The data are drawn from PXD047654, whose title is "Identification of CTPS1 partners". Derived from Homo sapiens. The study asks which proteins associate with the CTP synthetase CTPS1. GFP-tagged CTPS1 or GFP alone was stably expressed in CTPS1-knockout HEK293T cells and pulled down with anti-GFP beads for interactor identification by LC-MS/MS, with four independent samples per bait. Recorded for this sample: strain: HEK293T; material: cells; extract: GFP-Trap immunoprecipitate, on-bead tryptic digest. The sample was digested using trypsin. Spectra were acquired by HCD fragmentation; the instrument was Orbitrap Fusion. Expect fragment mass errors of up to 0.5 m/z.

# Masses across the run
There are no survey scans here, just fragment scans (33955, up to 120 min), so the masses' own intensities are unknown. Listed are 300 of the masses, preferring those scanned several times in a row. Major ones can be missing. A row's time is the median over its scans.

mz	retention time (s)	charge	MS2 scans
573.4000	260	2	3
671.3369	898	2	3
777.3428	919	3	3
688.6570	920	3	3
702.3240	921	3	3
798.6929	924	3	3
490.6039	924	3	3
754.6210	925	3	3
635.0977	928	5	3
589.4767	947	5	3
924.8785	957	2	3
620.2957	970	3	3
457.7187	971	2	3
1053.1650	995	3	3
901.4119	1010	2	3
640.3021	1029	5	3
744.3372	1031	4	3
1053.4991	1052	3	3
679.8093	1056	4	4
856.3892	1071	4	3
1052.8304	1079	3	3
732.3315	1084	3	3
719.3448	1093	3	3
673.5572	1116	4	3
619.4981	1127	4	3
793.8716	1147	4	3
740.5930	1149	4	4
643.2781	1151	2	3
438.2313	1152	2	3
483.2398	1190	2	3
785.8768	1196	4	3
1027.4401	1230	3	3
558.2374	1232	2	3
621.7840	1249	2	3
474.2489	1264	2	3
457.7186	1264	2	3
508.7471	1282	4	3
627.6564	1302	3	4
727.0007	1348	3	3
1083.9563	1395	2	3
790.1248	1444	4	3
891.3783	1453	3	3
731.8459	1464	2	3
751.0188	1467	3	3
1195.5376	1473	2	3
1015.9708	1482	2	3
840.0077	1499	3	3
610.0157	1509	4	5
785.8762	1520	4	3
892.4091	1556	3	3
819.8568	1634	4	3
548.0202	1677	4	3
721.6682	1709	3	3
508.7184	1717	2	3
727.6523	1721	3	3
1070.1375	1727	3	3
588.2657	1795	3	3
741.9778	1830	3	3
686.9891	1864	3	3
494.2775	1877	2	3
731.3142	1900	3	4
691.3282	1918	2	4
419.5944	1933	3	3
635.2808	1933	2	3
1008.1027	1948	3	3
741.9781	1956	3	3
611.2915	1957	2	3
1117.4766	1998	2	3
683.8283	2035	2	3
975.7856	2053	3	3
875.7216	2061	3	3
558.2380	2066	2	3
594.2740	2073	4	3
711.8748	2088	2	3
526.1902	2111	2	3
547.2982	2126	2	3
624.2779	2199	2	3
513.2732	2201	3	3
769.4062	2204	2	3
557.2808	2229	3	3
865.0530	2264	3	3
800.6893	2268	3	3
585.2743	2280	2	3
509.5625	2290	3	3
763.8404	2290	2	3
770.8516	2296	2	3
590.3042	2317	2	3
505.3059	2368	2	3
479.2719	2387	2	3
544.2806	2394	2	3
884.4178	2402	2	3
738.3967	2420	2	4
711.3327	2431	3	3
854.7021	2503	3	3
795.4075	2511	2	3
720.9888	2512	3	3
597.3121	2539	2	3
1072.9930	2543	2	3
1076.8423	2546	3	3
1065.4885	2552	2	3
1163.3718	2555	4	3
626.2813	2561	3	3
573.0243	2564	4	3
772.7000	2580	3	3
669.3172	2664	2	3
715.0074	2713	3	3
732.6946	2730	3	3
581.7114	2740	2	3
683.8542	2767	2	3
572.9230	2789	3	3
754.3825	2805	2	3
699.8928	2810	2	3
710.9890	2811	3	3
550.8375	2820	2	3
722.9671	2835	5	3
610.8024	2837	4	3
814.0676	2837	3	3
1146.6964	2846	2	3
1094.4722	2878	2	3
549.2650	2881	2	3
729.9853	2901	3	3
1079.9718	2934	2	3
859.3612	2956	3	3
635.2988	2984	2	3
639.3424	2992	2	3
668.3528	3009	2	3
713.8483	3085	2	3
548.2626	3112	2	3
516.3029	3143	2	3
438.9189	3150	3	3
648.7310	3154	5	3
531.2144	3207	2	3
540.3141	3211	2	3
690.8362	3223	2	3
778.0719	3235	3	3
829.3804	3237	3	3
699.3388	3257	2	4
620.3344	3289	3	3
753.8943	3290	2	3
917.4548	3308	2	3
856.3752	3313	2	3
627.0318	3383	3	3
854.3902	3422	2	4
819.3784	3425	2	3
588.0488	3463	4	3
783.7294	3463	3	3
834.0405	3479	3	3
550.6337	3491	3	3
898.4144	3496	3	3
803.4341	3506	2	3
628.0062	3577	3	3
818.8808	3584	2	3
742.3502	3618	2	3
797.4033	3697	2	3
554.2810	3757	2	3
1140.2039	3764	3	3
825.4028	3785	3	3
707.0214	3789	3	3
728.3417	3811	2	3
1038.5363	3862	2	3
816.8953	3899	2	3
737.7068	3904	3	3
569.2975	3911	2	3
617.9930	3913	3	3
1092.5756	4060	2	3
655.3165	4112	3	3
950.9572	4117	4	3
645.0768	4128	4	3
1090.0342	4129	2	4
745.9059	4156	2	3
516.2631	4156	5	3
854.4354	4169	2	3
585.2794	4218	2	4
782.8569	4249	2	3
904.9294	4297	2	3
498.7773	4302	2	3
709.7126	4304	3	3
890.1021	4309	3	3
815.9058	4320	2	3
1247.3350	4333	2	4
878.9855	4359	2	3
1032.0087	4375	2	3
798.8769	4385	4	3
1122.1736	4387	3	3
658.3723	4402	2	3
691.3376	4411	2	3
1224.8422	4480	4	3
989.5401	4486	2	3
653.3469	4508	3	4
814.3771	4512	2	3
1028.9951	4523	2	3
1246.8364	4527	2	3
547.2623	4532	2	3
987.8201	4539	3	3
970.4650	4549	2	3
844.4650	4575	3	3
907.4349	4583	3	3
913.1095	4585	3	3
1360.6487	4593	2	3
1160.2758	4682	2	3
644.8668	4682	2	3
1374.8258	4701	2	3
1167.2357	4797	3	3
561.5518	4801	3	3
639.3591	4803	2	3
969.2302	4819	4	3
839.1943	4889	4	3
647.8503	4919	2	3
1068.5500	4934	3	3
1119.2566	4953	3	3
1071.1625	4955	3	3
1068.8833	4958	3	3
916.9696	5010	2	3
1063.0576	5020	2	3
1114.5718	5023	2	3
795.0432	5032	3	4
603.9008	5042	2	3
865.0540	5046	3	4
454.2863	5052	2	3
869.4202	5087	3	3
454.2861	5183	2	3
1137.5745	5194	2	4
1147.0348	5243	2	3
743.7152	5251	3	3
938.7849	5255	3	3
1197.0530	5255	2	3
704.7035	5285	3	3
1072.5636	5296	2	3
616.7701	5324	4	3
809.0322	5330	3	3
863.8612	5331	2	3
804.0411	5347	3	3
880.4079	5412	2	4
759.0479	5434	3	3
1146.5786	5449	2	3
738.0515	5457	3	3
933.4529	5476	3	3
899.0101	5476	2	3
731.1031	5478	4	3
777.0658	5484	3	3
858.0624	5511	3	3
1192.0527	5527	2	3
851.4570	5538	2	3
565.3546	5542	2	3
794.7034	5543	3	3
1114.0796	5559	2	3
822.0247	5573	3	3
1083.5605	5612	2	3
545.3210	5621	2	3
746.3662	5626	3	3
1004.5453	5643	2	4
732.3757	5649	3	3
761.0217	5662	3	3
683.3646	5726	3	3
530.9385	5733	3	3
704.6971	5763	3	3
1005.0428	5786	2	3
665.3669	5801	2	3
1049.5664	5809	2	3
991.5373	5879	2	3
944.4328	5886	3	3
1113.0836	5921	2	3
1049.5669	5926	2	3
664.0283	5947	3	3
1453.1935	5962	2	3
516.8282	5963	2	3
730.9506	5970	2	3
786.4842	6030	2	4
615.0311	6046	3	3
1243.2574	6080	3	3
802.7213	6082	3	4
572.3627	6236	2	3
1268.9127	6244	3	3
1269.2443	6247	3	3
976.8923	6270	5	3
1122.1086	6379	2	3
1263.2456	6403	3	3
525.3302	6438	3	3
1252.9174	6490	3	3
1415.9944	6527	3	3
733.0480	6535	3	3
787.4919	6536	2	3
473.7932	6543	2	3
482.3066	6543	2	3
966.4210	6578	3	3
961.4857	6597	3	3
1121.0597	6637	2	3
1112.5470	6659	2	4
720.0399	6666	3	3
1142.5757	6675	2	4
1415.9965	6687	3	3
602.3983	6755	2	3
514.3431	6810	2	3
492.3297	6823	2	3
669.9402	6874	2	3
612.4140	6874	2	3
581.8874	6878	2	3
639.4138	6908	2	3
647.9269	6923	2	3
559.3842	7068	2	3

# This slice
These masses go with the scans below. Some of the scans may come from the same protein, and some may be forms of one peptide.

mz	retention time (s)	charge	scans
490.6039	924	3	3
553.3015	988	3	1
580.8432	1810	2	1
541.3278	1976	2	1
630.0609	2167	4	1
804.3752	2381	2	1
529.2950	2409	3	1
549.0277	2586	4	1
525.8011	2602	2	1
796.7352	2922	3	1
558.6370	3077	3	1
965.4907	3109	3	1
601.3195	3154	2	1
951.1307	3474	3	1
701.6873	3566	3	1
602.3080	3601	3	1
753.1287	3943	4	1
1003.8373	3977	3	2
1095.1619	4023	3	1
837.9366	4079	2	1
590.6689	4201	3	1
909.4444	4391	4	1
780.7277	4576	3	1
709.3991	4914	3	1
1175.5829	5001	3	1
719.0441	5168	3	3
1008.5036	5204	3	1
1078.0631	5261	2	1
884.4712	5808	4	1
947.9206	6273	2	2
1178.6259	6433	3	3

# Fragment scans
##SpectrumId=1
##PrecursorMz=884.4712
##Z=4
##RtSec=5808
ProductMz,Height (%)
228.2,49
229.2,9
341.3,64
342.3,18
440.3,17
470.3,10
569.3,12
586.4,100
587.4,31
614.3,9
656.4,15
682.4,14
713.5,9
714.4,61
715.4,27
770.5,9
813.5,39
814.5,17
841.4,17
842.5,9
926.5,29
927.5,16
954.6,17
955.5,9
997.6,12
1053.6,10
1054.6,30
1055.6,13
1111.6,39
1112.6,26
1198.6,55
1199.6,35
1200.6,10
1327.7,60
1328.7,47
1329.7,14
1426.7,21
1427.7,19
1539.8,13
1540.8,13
Likeliest peptide: RLEGSDGGWM(ox)VQFLEQSGLDLLLEALARLSGR as its M+2 isotope
Confidence in the match: 0.55
From: Inverted formin-2 (INF2, Q27J81), if the peptide is right
Peak labels: y12^2 at 656.4, y14^2 at 770.5, y9-H2O at 954.6, y9-H2O iso1 at 955.5, b18^2 or y27^3 at 997.6, b20^2 at 1111.6, y11 at 1198.6, y11 iso1 at 1199.6, y13 at 1426.7, y13 iso1 at 1427.7, y14 at 1539.8, y14 iso1 at 1540.8

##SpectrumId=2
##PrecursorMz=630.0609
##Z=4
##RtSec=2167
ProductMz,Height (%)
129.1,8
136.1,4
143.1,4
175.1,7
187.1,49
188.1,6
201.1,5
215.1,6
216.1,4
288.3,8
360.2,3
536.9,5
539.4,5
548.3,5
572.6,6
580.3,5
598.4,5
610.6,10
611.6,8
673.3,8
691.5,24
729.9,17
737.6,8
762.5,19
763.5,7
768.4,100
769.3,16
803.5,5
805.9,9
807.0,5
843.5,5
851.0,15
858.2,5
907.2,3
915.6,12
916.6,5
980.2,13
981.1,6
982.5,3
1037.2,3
Likeliest peptide: SQDLDEELGSTAAGEIVEADVAIGK
Confidence in the match: 0.90
From: Bromodomain-containing protein 8 (BRD8, Q9H0E9)
Peak labels: y1-H2O at 129.1, y2-NH3 at 187.1, y11^2 at 572.6, y7 at 673.3, y18^2 at 851.0, y19^2 at 915.6, y20^2 at 980.2

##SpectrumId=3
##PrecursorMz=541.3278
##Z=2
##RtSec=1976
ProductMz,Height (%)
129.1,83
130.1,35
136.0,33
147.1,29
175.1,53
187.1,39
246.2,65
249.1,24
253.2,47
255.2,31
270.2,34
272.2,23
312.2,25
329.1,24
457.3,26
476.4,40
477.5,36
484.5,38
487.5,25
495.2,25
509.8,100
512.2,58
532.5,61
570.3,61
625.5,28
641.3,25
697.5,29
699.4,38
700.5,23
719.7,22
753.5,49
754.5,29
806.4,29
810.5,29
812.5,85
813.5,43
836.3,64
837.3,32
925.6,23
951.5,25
Likeliest peptide: GDRVAVVLPR
Confidence in the match: 0.99
From: Acyl-coenzyme A synthetase ACSM2A, mitochondrial (ACSM2A, Q08AH3)
Peak labels: y1 at 175.1, y2 at 272.2, b3-NH3 at 312.2, b3 at 329.1, y4 at 484.5, precursor-H2O^2 at 532.5, b7 at 697.5, y7 at 753.5, y7 iso1 at 754.5, b8 at 810.5

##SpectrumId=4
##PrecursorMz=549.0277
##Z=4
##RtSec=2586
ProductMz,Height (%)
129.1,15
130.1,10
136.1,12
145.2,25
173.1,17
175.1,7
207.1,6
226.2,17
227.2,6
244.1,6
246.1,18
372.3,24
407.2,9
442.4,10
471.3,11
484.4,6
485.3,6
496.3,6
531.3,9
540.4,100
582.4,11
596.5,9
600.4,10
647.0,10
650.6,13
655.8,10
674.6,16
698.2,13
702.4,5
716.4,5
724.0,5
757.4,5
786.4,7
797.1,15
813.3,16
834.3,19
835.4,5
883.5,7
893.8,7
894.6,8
Likeliest peptide: TAAYGHFGRDSFPWEVPKK
Confidence in the match: 0.99
From: S-adenosylmethionine synthase isoform type-2 (MAT2A, P31153)
Peak labels: y1-H2O at 129.1, imm(Y) at 136.1, a2 at 145.2, b2 at 173.1, b3-H2O at 226.2, b3 at 244.1, y3 at 372.3, b4 at 407.2, y7^2 at 442.4, y4 at 471.3, b11^2 or y5-H2O at 582.4, y15^3 at 596.5, y5 at 600.4, b12-H2O^2 at 647.0, b12^2 at 655.8, y17^3 at 674.6, y18^3 at 698.2, y6 at 786.4, y13^2 at 797.1, y7 at 883.5, y15^2 at 893.8

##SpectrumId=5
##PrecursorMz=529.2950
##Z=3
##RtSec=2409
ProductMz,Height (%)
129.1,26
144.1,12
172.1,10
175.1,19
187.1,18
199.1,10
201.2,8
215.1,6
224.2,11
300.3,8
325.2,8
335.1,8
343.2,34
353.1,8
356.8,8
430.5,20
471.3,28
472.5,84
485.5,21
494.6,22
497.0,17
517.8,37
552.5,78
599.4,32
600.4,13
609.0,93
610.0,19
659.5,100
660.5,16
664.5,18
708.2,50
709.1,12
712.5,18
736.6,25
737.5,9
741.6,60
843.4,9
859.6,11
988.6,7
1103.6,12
Likeliest peptide: NGPTLDEFLKKPAR
Confidence in the match: 0.99
From: Protein KHNYN (KHNYN, O15037)
Peak labels: a2 at 144.1, b2 at 172.1, y1 at 175.1, y5^2 at 300.3, y3-H2O at 325.2, y3 at 343.2, b4-NH3 at 353.1, y6^2 at 356.8, y7^2 at 430.5, y4 at 471.3, y12^3 at 472.5, b9^2 or y8^2 at 494.6, y9^2 at 552.5, y5 at 599.4, y5 iso1 at 600.4, y10^2 at 609.0, y11^2 at 659.5, y12^2 at 708.2, y6 at 712.5, y13^2 at 736.6, y7 at 859.6, y8 at 988.6, y9 at 1103.6

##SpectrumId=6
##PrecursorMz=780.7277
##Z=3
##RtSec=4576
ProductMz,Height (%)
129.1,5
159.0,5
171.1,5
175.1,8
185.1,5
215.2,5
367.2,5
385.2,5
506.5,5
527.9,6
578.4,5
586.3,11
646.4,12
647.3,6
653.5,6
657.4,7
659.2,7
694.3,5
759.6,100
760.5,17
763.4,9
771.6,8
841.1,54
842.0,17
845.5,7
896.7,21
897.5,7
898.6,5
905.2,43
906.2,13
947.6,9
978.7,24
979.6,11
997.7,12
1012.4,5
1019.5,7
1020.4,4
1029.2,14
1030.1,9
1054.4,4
Likeliest peptide: LGLTM(ox)QYPEGYLEALANRER
Confidence in the match: 0.90
From: E3 ubiquitin-protein ligase UHRF1 (UHRF1, Q96T88)
Peak labels: b2 at 171.1, y1 at 175.1, b4-H2O at 367.2, b4 at 385.2, y11^2 at 646.4, y13^2 at 759.6, y14^2 at 841.1, y15^2 at 905.2, y16^2 at 978.7, y17^2 at 1029.2

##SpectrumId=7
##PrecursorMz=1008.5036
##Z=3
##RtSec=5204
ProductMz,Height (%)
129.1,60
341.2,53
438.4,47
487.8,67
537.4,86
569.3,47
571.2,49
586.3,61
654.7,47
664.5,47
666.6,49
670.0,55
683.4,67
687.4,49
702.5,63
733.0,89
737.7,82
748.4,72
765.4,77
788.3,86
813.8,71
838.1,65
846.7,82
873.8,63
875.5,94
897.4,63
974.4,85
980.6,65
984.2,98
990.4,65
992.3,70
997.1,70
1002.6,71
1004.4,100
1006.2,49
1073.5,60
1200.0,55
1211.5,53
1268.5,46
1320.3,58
Likeliest peptide: NRAPTGYDVVAQTADGVDADLWKDGLFK as its M+1 isotope
Confidence in the match: 0.60
From: Multivesicular body subunit 12B (MVB12B, Q9H7P6), if the peptide is right
Peak labels: y1-H2O at 129.1, b8^2 at 438.4, b9^2 at 487.8, b10^2 at 537.4, b13^2 at 687.4, b8 at 875.5, b9 at 974.4, b10 at 1073.5

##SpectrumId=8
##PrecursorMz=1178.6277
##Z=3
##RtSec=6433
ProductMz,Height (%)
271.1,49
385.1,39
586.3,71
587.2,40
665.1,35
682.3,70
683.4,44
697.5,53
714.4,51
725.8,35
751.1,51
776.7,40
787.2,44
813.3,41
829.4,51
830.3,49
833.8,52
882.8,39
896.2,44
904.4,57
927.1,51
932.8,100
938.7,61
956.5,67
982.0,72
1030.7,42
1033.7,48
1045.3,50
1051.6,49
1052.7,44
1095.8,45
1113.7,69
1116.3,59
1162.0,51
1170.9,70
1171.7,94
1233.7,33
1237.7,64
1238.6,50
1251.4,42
Likeliest peptide: none found

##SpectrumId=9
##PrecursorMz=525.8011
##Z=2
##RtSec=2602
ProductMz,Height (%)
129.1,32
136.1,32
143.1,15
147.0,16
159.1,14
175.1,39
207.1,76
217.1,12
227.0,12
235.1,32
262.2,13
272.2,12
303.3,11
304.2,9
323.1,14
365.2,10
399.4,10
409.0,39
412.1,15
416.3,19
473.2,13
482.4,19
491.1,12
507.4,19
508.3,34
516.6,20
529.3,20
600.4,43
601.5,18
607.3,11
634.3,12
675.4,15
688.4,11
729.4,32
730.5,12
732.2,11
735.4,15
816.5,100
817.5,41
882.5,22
Likeliest peptide: YAKQLKGDK
Confidence in the match: 0.99
From: Cyclin-K (CCNK, O75909)
Peak labels: y1-H2O at 129.1, y1 at 147.0, a2 at 207.1, b2-H2O at 217.1, b2 at 235.1, y2 at 262.2, y7^2 at 409.0, b4-H2O at 473.2, b4 at 491.1, precursor-H2O^2 at 516.6, y6 at 688.4, y7 at 816.5, y7 iso1 at 817.5

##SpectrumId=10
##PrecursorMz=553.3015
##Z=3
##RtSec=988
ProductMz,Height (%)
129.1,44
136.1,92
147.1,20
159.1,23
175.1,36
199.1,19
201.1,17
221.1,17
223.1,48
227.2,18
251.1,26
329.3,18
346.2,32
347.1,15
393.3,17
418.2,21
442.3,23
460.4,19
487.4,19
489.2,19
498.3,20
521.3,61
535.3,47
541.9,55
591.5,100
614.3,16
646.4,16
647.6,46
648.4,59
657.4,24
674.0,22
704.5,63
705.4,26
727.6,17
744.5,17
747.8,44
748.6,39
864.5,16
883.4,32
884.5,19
Likeliest peptide: YSLIVAQHVEKEGGK
Confidence in the match: 0.99
From: Golgin subfamily A member 4 (GOLGA4, Q13439)
Peak labels: y1-H2O at 129.1, imm(Y) at 136.1, y1 at 147.1, a2 at 223.1, b2 at 251.1, y8^2 at 442.3, y10^2 at 541.9, y11^2 at 591.5, y13^2 at 704.5, y8 at 883.4, y8 iso1 at 884.5

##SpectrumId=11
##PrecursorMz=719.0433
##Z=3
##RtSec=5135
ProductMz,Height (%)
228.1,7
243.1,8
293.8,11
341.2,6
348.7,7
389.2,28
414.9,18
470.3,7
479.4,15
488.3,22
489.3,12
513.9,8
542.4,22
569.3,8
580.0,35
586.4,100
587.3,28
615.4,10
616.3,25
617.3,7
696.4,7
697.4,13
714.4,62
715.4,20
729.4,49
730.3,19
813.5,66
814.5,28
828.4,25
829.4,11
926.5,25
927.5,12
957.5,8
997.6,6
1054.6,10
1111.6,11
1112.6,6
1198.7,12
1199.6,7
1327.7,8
Likeliest peptide: GTNSSAVPLSQGQVVVSPPSSR as its M+1 isotope
Confidence in the match: 0.80
From: Zinc finger MYM-type protein 6 (ZMYM6, O95789), if the peptide is right
Peak labels: y8^2 at 414.9, b8-H2O at 696.4, b8-NH3 at 697.4, b8 at 714.4, b8 iso1 at 715.4, y7 at 729.4, y7 iso1 at 730.3, y8 at 828.4, y8 iso1 at 829.4, y13 at 1327.7

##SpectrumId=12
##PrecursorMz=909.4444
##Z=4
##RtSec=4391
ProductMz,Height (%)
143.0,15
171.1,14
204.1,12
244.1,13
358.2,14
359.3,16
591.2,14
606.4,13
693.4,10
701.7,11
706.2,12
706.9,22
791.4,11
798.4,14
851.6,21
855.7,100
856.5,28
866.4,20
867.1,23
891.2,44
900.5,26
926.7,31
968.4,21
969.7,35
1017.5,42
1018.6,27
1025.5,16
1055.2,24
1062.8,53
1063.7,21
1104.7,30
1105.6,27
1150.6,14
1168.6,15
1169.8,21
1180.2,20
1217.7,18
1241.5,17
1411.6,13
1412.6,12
Likeliest peptide: GISEDSHLESLQDVGQSAAPTFM(ox)ISPETVTGTGKK as its M+1 isotope
Confidence in the match: 0.85
From: Microtubule-associated protein 4 (MAP4, P27816)
Peak labels: a2 at 143.0, b2 at 171.1, y6 at 591.2, b13^2 at 706.2, y8 at 791.4, y16^2 at 855.7, y17^2 at 891.2, y18^2 at 926.7, b9 at 968.4, y19^2 at 969.7, y10 at 1017.5, y10 iso1 at 1018.6, y20-NH3^2 or y20-H2O^2 at 1025.5, y21^2 at 1062.8, y11 at 1104.7, b11-H2O at 1150.6, b11 at 1168.6, y23^2 at 1169.8, y12 at 1217.7, b13 at 1411.6, b13 iso1 at 1412.6

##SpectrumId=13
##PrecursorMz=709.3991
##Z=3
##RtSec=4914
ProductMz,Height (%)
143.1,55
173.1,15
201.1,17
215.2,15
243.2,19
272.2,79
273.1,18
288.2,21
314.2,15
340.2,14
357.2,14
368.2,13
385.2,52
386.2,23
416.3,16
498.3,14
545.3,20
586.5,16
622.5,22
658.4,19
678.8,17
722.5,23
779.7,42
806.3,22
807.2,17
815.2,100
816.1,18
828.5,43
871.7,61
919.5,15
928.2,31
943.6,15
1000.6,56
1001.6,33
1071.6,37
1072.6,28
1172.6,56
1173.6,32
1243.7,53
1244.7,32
Likeliest peptide: AAELIANSLATAGDGLIELRK
Confidence in the match: 0.99
From: Prohibitin 1 (PHB1, P35232)
Peak labels: b2 at 143.1, b3 at 272.2, a4 at 357.2, b4-NH3 at 368.2, b4 at 385.2, y3 at 416.3, b5 at 498.3, y4 at 545.3, y12^2 at 622.5, y5 at 658.4, y13^2 or b15^2 at 678.8, y14^2 at 722.5, y15^2 at 779.7, y16^2 at 815.2, y7 at 828.5, y17^2 at 871.7, y18-NH3^2 or y18-H2O^2 at 919.5, y18^2 at 928.2, y8 at 943.6, y9 at 1000.6, y9 iso1 at 1001.6, y10 at 1071.6, y10 iso1 at 1072.6, y11 at 1172.6, y11 iso1 at 1173.6, y12 at 1243.7, y12 iso1 at 1244.7

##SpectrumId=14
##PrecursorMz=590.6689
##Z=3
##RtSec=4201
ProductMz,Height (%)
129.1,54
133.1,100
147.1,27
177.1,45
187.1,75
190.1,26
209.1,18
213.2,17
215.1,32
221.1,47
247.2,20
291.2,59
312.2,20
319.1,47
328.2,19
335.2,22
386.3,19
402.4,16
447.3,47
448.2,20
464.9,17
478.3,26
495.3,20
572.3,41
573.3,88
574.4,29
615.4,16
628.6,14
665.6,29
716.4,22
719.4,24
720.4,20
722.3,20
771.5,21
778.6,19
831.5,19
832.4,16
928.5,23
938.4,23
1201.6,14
Likeliest peptide: DVIIKSDAPDTLLLEK
Confidence in the match: 0.99
From: Geranylgeranyl transferase type-2 subunit beta (RABGGTB, P53611)
Peak labels: y1-H2O at 129.1, y1 at 147.1, a2 at 187.1, b2 at 215.1, b4^2 at 221.1, b3 at 328.2, b7^2 at 386.3, y8^2 at 464.9, y5 at 615.4, y12^2 at 665.6, y6 at 716.4, y13^2 at 722.3, b7 at 771.5, y14^2 at 778.6, y7 at 831.5, y8 at 928.5, y11 at 1201.6

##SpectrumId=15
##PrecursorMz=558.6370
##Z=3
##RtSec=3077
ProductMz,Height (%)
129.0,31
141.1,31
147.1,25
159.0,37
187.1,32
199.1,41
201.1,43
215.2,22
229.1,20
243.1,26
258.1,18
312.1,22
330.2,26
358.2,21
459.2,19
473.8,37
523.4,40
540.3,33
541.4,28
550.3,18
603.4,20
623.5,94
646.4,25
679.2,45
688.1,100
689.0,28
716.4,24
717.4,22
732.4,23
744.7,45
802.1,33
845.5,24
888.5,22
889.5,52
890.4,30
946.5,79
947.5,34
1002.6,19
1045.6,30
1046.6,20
Likeliest peptide: ADIESLVTEKEALQK
Confidence in the match: 0.99
From: Golgin subfamily A member 4 (GOLGA4, Q13439)
Peak labels: y1-H2O at 129.0, y1 at 147.1, a2 at 159.0, b2 at 187.1, b4^2 at 215.2, y2-NH3 at 258.1, y4 at 459.2, y8^2 at 473.8, y9^2 at 523.4, y11^2 at 623.5, y12^2 at 688.1, y6 at 716.4, y13^2 at 744.7, y14^2 at 802.1, y7 at 845.5, y8 at 946.5, y8 iso1 at 947.5, y9 at 1045.6, y9 iso1 at 1046.6

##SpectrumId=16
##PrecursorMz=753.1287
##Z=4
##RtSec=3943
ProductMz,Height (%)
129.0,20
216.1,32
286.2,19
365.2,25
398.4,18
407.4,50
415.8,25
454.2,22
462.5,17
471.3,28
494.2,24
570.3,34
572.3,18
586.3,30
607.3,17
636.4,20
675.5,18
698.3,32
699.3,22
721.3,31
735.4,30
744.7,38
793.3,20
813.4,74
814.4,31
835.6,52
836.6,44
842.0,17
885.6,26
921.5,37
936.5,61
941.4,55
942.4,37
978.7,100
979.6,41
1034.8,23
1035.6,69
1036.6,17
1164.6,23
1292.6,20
Likeliest peptide: GERLNQDQLDAVSKYQEVTNNLEFAK
Confidence in the match: 0.99
From: Caprin-1 (CAPRIN1, Q14444)
Peak labels: y1-H2O at 129.0, y3 at 365.2, b7^2 at 407.4, b8^2 at 471.3, y4 at 494.2, b5 at 570.3, y5 at 607.3, b6 at 698.3, y6 at 721.3, b7 at 813.4, b7 iso1 at 814.4, y7 at 835.6, y15^2 at 885.6, y8 at 936.5, b8 at 941.4, b8 iso1 at 942.4, y17^2 at 978.7, y18^2 at 1034.8, y9 at 1035.6, y9 iso1 at 1036.6, y10 at 1164.6, y11 at 1292.6

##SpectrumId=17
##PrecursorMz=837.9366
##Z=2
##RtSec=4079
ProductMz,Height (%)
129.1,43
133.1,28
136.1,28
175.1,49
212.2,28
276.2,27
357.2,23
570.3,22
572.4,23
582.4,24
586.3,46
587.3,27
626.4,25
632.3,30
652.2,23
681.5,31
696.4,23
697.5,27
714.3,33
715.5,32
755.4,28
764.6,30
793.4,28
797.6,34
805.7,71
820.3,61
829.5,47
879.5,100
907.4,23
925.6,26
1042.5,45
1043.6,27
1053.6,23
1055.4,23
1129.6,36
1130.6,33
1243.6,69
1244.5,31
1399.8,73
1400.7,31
Likeliest peptide: M(ox)KGVNSYPSLFIFR
Confidence in the match: 0.99
From: DnaJ homolog subfamily C member 10 (DNAJC10, Q8IXB1)
Peak labels: imm(Y) at 136.1, y1 at 175.1, b2 at 276.2, y4 at 582.4, y13-H2O^2 at 755.4, y13^2 at 764.6, y7 at 879.5, y8 at 1042.5, y8 iso1 at 1043.6, y9 at 1129.6, y10 at 1243.6, y10 iso1 at 1244.5, y12 at 1399.8, y12 iso1 at 1400.7

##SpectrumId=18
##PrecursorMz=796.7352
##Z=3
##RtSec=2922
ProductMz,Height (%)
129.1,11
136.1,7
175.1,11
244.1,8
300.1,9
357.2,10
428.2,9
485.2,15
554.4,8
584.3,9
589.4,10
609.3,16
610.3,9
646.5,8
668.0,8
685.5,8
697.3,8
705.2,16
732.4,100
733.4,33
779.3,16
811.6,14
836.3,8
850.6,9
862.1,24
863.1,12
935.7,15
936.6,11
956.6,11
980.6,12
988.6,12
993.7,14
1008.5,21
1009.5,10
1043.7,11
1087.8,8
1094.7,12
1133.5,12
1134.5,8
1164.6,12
Likeliest peptide: EATTDFTVDSRPLTQVGGDHIK as its M+1 isotope
Confidence in the match: 0.85
From: Filamin-B (FLNB, O75369)
Peak labels: y1-H2O at 129.1, y6-NH3 at 609.3, y15^2 at 811.6, y8-NH3 at 836.3, y16^2 at 862.1, y17^2 at 935.7, b9 at 980.6, y19^2 at 1043.7, y11 at 1164.6

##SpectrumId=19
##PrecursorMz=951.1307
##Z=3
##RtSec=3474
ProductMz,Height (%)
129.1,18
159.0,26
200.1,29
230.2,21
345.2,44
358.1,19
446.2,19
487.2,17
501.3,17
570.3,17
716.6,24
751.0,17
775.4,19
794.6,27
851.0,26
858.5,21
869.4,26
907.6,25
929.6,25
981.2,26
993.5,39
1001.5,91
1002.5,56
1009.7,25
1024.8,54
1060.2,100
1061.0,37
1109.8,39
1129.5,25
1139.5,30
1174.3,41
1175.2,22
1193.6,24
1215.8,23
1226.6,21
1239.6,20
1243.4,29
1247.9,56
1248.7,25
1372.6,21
Likeliest peptide: SAAQM(ox)EVASFLLSKENQPENSQTPTK
Confidence in the match: 0.99
From: Cell division cycle protein 20 homolog (CDC20, Q12834)
Peak labels: y1-H2O at 129.1, b2 at 159.0, b3 or y2-H2O at 230.2, y3 at 345.2, b4 at 358.1, y4 at 446.2, b5-H2O at 487.2, y9^2 or y13^3 at 501.3, y13^2 at 751.0, y7 at 775.4, y14^2 at 794.6, y15^2 at 851.0, y16^2 at 907.6, y17^2 at 981.2, y9 at 1001.5, y9 iso1 at 1002.5, y18^2 at 1024.8, y19^2 at 1060.2, y20^2 at 1109.8, y10 at 1129.5, b21^2 at 1139.5, y21^2 at 1174.3, y11-NH3 at 1226.6, y11 at 1243.4, y22^2 at 1247.9, y12 at 1372.6

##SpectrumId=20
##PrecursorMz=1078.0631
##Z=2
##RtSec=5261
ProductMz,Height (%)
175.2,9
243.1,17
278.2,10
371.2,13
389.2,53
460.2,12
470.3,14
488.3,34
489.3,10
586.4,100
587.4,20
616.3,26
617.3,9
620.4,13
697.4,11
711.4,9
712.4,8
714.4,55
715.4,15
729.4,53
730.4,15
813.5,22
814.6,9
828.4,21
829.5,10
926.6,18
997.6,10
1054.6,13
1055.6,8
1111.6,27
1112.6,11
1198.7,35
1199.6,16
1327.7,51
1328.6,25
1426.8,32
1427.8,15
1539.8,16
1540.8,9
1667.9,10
Likeliest peptide: GTNSSAVPLSQGQVVVSPPSSR as its M+1 isotope
Confidence in the match: 0.90
From: Zinc finger MYM-type protein 6 (ZMYM6, O95789)
Peak labels: y1 at 175.2, b8-NH3 at 697.4, y7-H2O at 711.4, b8 at 714.4, b8 iso1 at 715.4, y7 at 729.4, y7 iso1 at 730.4, y8 at 828.4, y8 iso1 at 829.5, y13 at 1327.7, y13 iso1 at 1328.6

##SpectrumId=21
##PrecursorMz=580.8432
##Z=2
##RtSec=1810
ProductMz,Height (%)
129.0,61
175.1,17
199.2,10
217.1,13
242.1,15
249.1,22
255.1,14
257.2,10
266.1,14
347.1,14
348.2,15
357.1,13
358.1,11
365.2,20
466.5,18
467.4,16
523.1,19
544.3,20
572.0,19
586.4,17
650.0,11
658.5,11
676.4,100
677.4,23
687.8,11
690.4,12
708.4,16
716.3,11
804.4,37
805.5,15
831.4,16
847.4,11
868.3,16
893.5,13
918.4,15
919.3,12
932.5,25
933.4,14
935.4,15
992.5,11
Likeliest peptide: KNNGVYKIPK
Confidence in the match: 0.65
Other candidates: KLLASQSSGLR as its M+1 isotope (confidence 0.10)
From: Isoform 3 of Solute carrier organic anion transporter family member 1C1 (SLCO1C1, Q9NYB5-3) (or a close relative), if the peptide is right
Peak labels (top candidate): y1-H2O at 129.0, b3 or y3 at 357.1, precursor-H2O^2 at 572.0, b6 at 676.4, b6 iso1 at 677.4, y7 at 804.4, y7 iso1 at 805.5, y8 at 918.4

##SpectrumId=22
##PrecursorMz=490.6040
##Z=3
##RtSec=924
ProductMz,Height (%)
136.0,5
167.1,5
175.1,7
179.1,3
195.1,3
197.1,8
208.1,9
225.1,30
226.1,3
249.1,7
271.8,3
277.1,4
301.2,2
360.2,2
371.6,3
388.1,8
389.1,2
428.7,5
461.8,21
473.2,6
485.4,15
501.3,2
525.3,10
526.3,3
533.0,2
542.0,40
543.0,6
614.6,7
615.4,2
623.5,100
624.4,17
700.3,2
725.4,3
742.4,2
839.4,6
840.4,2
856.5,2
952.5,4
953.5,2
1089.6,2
Likeliest peptide: SHYIINSLPNRR
Confidence in the match: 0.99
From: Crk-like protein (CRKL, P46109)
Peak labels: imm(Y) at 136.0, y1 at 175.1, a2 at 197.1, b2-NH3 at 208.1, b2 at 225.1, y4^2 at 271.8, a3 at 360.2, y6^2 at 371.6, b3 at 388.1, b3 iso1 at 389.1, y7^2 at 428.7, y11^3 at 461.8, y8^2 at 485.4, b4 at 501.3, y4-NH3 at 525.3, y4-NH3 iso1 at 526.3, y9-H2O^2 at 533.0, y9^2 at 542.0, y10^2 at 623.5, y6-NH3 at 725.4, y6 at 742.4, y7-NH3 at 839.4, y7-NH3 iso1 at 840.4, y7 at 856.5, y8-NH3 at 952.5, y8-NH3 iso1 at 953.5

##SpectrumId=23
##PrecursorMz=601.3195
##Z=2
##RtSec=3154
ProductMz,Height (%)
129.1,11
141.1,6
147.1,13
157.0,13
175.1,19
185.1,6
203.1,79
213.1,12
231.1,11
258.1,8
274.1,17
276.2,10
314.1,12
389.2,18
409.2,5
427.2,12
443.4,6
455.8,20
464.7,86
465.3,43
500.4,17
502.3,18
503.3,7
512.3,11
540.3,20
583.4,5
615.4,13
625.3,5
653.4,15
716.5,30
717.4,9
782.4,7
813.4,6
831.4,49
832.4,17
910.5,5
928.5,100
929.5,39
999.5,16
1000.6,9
Against scan 14, this peptide measures about 568.36 Da lighter. Shared peaks include that scan's y1, y5, y6, y7, y8 and y8^2. Moved by the same mass: that scan's b7 to 203.1 (b2 here).
Likeliest peptide: SDAPDTLLLEK
Confidence in the match: 0.99
From: Geranylgeranyl transferase type-2 subunit beta (RABGGTB, P53611)
Peak labels: y1-H2O at 129.1, y1 at 147.1, a2 at 175.1, b2-H2O at 185.1, b2 at 203.1, y2-H2O at 258.1, b3 at 274.1, y2 at 276.2, y3 at 389.2, y8-H2O^2 at 455.8, y8^2 at 464.7, y9^2 at 500.4, y4 at 502.3, y4 iso1 at 503.3, y5 at 615.4, y6 at 716.5, y6 iso1 at 717.4, y7 at 831.4, y7 iso1 at 832.4, y8-H2O at 910.5, y8 at 928.5, y8 iso1 at 929.5, y9 at 999.5, y9 iso1 at 1000.6

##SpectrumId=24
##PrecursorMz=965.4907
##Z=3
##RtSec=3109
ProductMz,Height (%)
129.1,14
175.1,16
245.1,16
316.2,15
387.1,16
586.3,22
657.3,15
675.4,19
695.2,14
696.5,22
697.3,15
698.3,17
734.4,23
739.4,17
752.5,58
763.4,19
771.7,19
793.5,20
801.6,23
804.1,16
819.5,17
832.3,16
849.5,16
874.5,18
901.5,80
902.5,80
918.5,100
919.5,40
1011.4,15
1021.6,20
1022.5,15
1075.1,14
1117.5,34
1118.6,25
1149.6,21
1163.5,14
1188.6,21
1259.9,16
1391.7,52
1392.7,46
Likeliest peptide: LDGSQRPPAVQLEPM(ox)AAGAAPSPGPGPGPR
Confidence in the match: 0.90
From: PWWP domain-containing DNA repair factor 3A (PWWP3A, Q2TAK8)
Peak labels: y1 at 175.1, b6 at 657.3, b13^2 at 696.5, y8 at 734.4, y17^2 at 752.5, y10-NH3 at 901.5, y10 at 918.5, y10 iso1 at 919.5, b10 at 1021.6, y13 at 1117.5, y13 iso1 at 1118.6, b11 at 1149.6, y14 at 1188.6, b13 at 1391.7, b13 iso1 at 1392.7

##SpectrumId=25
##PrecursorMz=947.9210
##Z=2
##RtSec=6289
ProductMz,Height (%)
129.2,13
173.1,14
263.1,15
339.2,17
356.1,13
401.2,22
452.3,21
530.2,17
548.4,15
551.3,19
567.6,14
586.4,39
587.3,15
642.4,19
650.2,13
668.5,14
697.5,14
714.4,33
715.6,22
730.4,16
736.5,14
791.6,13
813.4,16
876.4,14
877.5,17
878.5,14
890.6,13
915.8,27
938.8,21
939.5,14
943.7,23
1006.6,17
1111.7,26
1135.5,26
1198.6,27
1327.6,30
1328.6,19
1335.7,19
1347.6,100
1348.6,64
Likeliest peptide: ATLDM(ox)PDEEFRFNFF
Confidence in the match: 0.99
From: UPF0488 protein C8orf33 (C8orf33, Q9H7E9)
Peak labels: b2 at 173.1, b4 at 401.2, b5-H2O at 530.2, b5 at 548.4, y5 at 730.4, y6 at 877.5, precursor-H2O^2 at 938.8, y7 at 1006.6, y8 at 1135.5, y10 at 1347.6, y10 iso1 at 1348.6

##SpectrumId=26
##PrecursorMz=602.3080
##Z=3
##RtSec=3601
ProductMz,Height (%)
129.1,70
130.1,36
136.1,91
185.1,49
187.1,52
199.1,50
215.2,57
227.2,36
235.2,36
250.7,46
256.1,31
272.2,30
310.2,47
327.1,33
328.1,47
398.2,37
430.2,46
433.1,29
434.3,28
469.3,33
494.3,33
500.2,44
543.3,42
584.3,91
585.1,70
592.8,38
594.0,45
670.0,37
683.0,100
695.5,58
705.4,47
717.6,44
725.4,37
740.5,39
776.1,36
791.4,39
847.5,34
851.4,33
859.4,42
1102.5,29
Likeliest peptide: (ac)-ATLIYVDKENGEPGTR
Confidence in the match: 0.90
From: Securin (PTTG1, O95997)
Peak labels: imm(Y) at 136.1, a2 at 187.1, b2 at 215.2, b3 at 328.1, y4 at 430.2, y9^2 at 494.3, y12^2 at 683.0, y8 at 859.4, y10 at 1102.5

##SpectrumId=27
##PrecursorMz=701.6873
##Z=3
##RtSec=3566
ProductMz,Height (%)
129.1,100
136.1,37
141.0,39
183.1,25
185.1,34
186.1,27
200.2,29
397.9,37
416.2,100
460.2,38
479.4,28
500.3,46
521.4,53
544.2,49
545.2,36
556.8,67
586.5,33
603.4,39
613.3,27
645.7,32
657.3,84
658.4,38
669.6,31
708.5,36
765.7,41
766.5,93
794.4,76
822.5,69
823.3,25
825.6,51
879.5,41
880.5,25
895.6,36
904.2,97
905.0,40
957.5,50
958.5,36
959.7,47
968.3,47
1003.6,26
Likeliest peptide: PAKYLDEDTIYHLQPSGR
Confidence in the match: 0.99
From: S-adenosylmethionine synthase isoform type-2 (MAT2A, P31153)
Peak labels: imm(Y) at 136.1, a2 at 141.0, y7^2 at 397.9, y4 at 416.2, b4 at 460.2, y8^2 at 479.4, y5 at 544.2, y10^2 at 586.5, y16^3 at 645.7, y6 at 657.3, y6 iso1 at 658.4, y17^3 at 669.6, y12^2 at 708.5, y13^2 at 765.7, y7 at 794.4, y14^2 at 822.5, y15^2 at 904.2, y8 at 957.5, y8 iso1 at 958.5, y16^2 at 968.3, y17^2 at 1003.6

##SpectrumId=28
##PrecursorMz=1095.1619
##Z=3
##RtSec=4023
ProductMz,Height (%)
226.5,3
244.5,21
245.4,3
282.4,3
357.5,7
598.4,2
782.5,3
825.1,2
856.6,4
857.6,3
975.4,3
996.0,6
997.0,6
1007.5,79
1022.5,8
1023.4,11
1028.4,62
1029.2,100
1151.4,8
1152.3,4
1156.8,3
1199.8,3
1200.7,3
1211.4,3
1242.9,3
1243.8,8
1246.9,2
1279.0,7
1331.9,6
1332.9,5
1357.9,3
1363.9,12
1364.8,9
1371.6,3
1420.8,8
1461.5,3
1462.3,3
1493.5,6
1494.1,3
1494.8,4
Likeliest peptide: LSPPSSSAASSYSFSDLNSTRGDADM(ox)YDLPK as its M+1 isotope
Confidence in the match: 0.45
Other candidates: LSPPSSSAASSYSFSDLN(deam)STRGDADM(ox)YDLPK (confidence 0.30)
From: Emerin (EMD, P50402), if the peptide is right
Peak labels (top candidate): y2 at 244.5, y6 at 782.5, y15^2 at 856.6, y28^3 at 996.0, y29^3 at 1028.4, y21^2 at 1199.8, y25^2 at 1357.9, y28^2 at 1493.5

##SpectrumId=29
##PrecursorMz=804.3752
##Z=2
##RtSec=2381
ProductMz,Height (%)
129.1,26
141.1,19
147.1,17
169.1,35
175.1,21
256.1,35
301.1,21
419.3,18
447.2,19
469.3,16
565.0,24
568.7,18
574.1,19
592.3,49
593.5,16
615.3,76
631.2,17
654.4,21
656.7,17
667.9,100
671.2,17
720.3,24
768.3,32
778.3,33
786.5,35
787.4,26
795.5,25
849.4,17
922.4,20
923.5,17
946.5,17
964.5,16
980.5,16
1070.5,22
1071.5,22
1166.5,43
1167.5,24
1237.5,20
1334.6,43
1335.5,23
Likeliest peptide: SSVPASDDAYPEIEK
Confidence in the match: 0.99
From: Securin (PTTG1, O95997) (or a close relative)
Peak labels: y1-H2O at 129.1, y1 at 147.1, b2 at 175.1, b3-H2O at 256.1, y5 at 615.3, y12^2 at 667.9, y6 at 778.3, precursor-H2O^2 at 795.5, y7 at 849.4, y8-H2O at 946.5, y8 at 964.5, y10 at 1166.5, y10 iso1 at 1167.5, y11 at 1237.5, y12 at 1334.6, y12 iso1 at 1335.5

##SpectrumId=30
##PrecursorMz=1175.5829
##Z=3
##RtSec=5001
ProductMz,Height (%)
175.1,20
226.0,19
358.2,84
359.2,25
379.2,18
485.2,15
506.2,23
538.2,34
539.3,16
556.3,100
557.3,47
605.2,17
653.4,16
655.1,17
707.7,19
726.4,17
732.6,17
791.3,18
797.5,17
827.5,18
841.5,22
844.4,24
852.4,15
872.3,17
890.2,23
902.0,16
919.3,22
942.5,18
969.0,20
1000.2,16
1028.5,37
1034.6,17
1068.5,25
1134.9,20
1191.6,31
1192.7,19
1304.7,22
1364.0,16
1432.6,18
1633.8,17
Likeliest peptide: ATAYVSPTVQGSSNM(ox)PLSNGLQLYSNTGIPTPNK as its M+1 isotope
Confidence in the match: 0.35
Other candidates: ATAYVSPTVQGSSNM(ox)PLSN(deam)GLQLYSNTGIPTPNK (confidence 0.35); ATAYVSPTVQ(deam)GSSNM(ox)PLSNGLQLYSNTGIPTPNK (confidence 0.10); ATAYVSPTVQGSSN(deam)M(ox)PLSNGLQLYSNTGIPTPNK (confidence 0.05)
From: SLAIN motif-containing protein 1 (SLAIN1, Q8ND83)
Peak labels (top candidate): b3-H2O at 226.0, y3 at 358.2, y3 iso1 at 359.2, a4 at 379.2, b5 at 506.2, b11^2 or y5-H2O at 538.2, y5 at 556.3, y5 iso1 at 557.3, y7 at 726.4, b8 at 791.3, y8 at 827.5, y10 at 1028.5, y11 at 1191.6, y11 iso1 at 1192.7, y12 at 1304.7, y13 at 1432.6

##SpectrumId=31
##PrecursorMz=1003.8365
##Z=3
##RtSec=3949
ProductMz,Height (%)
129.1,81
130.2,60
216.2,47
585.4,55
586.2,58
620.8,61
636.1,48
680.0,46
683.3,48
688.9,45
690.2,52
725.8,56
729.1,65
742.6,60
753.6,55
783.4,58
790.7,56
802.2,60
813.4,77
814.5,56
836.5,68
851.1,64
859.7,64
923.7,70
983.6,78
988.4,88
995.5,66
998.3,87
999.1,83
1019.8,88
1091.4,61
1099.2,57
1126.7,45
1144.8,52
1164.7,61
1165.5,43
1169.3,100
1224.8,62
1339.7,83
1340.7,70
Likeliest peptide: GERLNQDQLDAVSKYQEVTNNLEFAK
Confidence in the match: 0.90
From: Caprin-1 (CAPRIN1, Q14444)
Peak labels: y1-H2O at 129.1, b10^2 at 585.4, b11^2 at 620.8, b19^3 at 725.8, b7 at 813.4, b15^2 at 859.7, b16^2 at 923.7, b17^2 at 988.4, y19^2 at 1099.2, y10 at 1164.7, y10 iso1 at 1165.5, b12 at 1339.7, b12 iso1 at 1340.7

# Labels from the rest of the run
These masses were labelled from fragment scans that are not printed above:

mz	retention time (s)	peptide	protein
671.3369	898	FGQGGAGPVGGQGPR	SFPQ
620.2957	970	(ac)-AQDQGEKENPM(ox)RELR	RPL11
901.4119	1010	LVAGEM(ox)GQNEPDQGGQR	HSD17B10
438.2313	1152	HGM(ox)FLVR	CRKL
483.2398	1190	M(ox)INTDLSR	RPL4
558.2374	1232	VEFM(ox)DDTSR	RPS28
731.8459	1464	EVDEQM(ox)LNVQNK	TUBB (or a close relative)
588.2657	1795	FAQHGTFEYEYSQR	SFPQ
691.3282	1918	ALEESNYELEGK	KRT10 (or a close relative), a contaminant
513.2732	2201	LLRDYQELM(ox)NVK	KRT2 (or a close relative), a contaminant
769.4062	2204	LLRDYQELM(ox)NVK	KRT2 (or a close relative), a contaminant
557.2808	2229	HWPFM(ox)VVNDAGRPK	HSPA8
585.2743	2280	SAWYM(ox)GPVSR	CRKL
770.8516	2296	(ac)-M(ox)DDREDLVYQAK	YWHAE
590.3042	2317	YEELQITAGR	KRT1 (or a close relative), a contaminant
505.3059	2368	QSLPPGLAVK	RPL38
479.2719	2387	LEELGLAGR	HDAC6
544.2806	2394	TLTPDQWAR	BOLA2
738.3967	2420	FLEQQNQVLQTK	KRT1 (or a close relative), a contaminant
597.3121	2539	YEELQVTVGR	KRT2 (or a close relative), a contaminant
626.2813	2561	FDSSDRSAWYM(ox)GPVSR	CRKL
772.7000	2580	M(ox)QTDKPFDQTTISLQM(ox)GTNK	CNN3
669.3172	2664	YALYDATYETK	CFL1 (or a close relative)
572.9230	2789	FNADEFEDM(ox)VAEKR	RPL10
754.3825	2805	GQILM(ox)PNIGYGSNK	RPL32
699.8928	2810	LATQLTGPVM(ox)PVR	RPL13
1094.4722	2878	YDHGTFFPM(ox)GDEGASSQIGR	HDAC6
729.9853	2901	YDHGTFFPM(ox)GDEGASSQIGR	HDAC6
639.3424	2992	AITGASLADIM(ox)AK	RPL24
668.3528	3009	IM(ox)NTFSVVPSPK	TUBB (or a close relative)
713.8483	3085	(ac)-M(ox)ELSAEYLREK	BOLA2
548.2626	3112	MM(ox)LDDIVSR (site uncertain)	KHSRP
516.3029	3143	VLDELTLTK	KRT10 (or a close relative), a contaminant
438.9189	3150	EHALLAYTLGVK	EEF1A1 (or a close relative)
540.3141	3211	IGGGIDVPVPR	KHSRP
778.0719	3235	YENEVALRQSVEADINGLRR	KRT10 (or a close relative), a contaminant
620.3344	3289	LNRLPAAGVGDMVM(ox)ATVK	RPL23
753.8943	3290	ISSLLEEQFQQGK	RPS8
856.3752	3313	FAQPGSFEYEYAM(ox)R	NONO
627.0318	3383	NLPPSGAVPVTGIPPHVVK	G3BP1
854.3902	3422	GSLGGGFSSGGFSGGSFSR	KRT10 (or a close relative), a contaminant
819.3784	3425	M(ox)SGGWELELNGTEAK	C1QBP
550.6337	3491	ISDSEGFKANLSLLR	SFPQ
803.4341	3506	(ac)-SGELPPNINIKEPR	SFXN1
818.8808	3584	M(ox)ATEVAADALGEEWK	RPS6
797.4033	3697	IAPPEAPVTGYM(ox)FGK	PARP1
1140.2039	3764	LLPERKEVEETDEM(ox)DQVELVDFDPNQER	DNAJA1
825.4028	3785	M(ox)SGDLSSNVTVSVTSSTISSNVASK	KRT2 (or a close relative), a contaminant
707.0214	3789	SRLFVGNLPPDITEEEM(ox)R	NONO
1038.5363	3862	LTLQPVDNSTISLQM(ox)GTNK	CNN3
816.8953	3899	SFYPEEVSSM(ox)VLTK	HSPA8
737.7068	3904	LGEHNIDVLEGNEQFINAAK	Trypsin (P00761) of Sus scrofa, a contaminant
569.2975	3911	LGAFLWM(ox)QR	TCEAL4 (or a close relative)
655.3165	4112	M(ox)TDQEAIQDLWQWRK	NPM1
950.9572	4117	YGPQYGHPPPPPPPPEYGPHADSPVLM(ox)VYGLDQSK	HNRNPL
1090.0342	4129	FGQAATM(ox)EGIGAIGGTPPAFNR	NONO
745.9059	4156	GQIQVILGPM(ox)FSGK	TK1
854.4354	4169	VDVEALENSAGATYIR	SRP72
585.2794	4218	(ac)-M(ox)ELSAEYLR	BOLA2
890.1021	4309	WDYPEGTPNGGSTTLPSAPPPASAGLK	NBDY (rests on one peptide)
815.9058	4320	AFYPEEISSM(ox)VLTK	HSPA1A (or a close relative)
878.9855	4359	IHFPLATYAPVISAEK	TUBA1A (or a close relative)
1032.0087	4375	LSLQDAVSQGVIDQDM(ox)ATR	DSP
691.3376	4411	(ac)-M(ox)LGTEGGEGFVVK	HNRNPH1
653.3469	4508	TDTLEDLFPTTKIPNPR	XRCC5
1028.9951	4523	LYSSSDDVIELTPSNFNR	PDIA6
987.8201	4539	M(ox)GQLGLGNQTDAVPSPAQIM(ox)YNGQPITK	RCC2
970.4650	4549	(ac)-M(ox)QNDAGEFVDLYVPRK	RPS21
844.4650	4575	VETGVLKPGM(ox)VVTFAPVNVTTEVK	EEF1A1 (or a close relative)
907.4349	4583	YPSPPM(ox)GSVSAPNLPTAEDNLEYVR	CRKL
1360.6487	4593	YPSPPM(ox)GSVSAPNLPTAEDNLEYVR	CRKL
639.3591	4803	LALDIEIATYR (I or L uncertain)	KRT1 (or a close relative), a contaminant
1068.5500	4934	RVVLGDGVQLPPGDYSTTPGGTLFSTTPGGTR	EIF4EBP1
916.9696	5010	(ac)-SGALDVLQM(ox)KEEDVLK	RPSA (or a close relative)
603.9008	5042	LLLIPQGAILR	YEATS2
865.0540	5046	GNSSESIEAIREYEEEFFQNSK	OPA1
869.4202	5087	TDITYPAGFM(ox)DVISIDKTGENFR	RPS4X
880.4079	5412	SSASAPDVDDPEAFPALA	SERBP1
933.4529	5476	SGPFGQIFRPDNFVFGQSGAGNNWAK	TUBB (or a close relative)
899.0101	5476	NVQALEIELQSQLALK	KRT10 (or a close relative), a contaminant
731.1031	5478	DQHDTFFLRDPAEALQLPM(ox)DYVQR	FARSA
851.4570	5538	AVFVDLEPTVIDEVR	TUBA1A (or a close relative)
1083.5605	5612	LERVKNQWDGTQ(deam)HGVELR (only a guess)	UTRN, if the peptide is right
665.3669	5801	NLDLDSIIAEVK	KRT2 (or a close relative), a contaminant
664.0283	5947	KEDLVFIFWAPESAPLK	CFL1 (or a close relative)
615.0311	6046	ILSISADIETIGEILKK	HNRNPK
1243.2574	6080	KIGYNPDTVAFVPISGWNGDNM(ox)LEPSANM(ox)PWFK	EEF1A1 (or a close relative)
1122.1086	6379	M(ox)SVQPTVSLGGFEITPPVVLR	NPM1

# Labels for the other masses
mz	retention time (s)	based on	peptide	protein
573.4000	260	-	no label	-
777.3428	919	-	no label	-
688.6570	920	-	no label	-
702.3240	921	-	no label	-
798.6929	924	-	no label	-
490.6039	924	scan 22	SHYIINSLPNRR	CRKL
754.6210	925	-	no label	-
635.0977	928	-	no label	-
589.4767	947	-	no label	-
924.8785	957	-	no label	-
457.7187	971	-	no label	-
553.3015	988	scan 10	YSLIVAQHVEKEGGK	GOLGA4
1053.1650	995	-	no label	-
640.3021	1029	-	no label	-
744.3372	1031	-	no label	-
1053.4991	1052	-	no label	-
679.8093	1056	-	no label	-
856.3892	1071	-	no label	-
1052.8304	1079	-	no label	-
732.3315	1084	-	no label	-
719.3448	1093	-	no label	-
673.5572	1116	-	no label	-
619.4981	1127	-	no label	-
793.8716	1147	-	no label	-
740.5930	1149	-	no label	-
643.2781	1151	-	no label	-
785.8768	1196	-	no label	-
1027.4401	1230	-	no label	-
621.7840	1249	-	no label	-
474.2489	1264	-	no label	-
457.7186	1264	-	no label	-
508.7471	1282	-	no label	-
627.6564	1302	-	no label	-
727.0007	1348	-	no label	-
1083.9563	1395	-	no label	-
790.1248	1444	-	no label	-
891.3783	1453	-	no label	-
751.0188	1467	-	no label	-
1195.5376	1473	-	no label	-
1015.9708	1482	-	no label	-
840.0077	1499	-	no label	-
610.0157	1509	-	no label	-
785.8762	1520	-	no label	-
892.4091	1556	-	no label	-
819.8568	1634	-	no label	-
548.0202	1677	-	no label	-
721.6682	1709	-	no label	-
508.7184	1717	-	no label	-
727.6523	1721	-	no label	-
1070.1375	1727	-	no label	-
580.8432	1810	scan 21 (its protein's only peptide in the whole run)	KNNGVYKIPK (uncertain)	SLCO1C1 (or a close relative), if the peptide is right (rests on one peptide)
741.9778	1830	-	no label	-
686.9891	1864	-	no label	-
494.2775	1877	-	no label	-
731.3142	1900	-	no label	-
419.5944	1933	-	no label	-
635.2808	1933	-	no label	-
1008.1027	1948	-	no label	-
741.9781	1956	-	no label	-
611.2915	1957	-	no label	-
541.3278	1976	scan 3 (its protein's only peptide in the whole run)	GDRVAVVLPR	ACSM2A (rests on one peptide)
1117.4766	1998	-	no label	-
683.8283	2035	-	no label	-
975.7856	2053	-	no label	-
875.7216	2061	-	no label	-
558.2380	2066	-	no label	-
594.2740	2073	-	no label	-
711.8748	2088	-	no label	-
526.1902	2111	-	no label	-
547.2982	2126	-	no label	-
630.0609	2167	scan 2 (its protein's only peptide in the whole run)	SQDLDEELGSTAAGEIVEADVAIGK	BRD8 (rests on one peptide)
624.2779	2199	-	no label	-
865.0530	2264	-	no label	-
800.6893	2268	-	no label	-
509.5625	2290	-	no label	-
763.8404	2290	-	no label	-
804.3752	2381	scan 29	SSVPASDDAYPEIEK	PTTG1 (or a close relative)
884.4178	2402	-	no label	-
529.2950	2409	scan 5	NGPTLDEFLKKPAR	KHNYN
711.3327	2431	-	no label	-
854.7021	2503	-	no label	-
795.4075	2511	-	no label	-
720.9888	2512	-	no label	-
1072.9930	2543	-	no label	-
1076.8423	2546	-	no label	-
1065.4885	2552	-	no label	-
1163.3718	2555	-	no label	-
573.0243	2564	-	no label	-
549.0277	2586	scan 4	TAAYGHFGRDSFPWEVPKK	MAT2A
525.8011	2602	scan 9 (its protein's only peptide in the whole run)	YAKQLKGDK	CCNK (rests on one peptide)
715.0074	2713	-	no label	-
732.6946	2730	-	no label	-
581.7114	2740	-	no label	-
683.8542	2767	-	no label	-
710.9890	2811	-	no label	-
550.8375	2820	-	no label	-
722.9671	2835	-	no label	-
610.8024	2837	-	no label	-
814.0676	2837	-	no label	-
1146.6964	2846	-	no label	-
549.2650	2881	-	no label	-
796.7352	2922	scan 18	EATTDFTVDSRPLTQVGGDHIK as its M+1 isotope	FLNB
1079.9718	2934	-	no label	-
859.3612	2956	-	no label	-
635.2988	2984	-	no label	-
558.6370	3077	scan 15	ADIESLVTEKEALQK	GOLGA4
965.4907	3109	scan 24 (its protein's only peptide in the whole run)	LDGSQRPPAVQLEPM(ox)AAGAAPSPGPGPGPR	PWWP3A (rests on one peptide)
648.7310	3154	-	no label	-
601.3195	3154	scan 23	SDAPDTLLLEK	RABGGTB
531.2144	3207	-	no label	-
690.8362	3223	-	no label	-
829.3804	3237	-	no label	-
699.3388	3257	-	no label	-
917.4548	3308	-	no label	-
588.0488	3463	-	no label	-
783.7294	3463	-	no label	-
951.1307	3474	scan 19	SAAQM(ox)EVASFLLSKENQPENSQTPTK	CDC20
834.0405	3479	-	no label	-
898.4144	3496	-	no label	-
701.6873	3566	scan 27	PAKYLDEDTIYHLQPSGR	MAT2A
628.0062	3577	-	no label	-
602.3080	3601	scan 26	(ac)-ATLIYVDKENGEPGTR	PTTG1
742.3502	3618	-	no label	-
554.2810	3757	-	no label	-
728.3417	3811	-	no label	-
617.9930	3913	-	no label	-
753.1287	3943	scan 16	GERLNQDQLDAVSKYQEVTNNLEFAK	CAPRIN1
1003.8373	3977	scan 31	GERLNQDQLDAVSKYQEVTNNLEFAK	CAPRIN1
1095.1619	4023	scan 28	LSPPSSSAASSYSFSDLNSTRGDADM(ox)YDLPK as its M+1 isotope (only a guess)	EMD, if the peptide is right
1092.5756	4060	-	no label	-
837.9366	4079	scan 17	M(ox)KGVNSYPSLFIFR	DNAJC10
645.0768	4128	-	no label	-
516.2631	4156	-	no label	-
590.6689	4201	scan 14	DVIIKSDAPDTLLLEK	RABGGTB
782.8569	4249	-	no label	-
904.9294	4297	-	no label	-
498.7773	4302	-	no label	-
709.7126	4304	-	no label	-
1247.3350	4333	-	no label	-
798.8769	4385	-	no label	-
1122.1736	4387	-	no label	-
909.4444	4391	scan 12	GISEDSHLESLQDVGQSAAPTFM(ox)ISPETVTGTGKK as its M+1 isotope	MAP4
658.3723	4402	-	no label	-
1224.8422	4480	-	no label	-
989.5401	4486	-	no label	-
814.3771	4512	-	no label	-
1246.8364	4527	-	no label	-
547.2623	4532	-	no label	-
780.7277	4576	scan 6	LGLTM(ox)QYPEGYLEALANRER	UHRF1
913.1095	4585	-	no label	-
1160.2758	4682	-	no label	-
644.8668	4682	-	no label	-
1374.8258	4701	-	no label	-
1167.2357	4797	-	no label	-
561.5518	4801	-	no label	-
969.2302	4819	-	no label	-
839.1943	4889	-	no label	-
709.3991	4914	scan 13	AAELIANSLATAGDGLIELRK	PHB1
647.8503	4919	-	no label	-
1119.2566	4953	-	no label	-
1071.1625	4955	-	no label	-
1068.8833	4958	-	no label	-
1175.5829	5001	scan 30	ATAYVSPTVQGSSNM(ox)PLSNGLQLYSNTGIPTPNK as its M+1 isotope (modification uncertain)	SLAIN1
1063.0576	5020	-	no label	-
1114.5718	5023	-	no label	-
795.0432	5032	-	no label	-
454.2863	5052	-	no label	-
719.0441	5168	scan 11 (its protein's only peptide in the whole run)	GTNSSAVPLSQGQVVVSPPSSR as its M+1 isotope (uncertain)	ZMYM6, if the peptide is right (rests on one peptide)
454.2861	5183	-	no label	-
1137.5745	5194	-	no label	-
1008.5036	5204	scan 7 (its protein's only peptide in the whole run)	NRAPTGYDVVAQTADGVDADLWKDGLFK as its M+1 isotope (uncertain)	MVB12B, if the peptide is right (rests on one peptide)
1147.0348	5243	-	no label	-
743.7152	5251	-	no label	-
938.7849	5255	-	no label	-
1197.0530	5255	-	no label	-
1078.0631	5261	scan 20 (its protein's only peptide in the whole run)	GTNSSAVPLSQGQVVVSPPSSR as its M+1 isotope	ZMYM6 (rests on one peptide)
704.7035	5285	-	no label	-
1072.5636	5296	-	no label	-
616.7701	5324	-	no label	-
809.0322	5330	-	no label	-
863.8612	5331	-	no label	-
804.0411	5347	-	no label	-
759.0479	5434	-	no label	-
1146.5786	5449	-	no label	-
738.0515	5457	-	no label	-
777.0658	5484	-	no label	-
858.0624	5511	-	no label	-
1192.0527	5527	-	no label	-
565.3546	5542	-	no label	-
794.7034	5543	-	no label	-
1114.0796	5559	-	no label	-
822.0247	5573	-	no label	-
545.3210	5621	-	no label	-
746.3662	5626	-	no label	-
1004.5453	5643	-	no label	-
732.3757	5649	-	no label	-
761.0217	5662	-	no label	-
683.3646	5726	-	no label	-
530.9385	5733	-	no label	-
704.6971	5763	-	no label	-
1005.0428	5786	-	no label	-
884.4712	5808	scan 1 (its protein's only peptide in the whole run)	RLEGSDGGWM(ox)VQFLEQSGLDLLLEALARLSGR as its M+2 isotope (uncertain)	INF2, if the peptide is right (rests on one peptide)
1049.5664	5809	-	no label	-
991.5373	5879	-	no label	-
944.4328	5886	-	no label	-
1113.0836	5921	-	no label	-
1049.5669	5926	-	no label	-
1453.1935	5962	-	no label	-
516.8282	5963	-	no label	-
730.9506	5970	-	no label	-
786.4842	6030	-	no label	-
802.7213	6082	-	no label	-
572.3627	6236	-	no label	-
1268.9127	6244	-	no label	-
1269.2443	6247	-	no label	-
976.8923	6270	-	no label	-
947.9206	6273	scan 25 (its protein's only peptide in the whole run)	ATLDM(ox)PDEEFRFNFF	C8orf33 (rests on one peptide)
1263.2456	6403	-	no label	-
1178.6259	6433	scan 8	no label	-
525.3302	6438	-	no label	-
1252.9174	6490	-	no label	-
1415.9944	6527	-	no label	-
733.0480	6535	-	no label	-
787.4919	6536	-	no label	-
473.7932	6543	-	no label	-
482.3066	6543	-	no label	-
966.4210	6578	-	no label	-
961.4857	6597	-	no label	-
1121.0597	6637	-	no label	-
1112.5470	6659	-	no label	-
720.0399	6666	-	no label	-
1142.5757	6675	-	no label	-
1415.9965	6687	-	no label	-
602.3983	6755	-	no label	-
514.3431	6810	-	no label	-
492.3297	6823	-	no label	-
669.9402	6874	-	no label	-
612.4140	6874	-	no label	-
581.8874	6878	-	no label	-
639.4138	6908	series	likely an ethoxylated polymer, in a series 44.026 Da apart in neutral mass	-
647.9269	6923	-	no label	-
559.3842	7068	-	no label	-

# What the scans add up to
- Scans 4 and 27: 2 peptides of S-adenosylmethionine synthase isoform type-2 (MAT2A, P31153). These scans cover residues 232-249 and 374-392 of its 395 residues.
- Scans 10 and 15: 2 peptides of Golgin subfamily A member 4 (GOLGA4, Q13439). These scans cover residues 1311-1325 and 1808-1822 of its 2230 residues.
- Scans 14 and 23: 2 peptides of Geranylgeranyl transferase type-2 subunit beta (RABGGTB, P53611). These scans cover residues 7-22 of its 331 residues.
- Scans 26 and 29: 2 peptides of Securin (PTTG1, O95997). These scans cover residues 2-17 and 102-116 of its 202 residues. 1 of the peptides could also come from a close relative.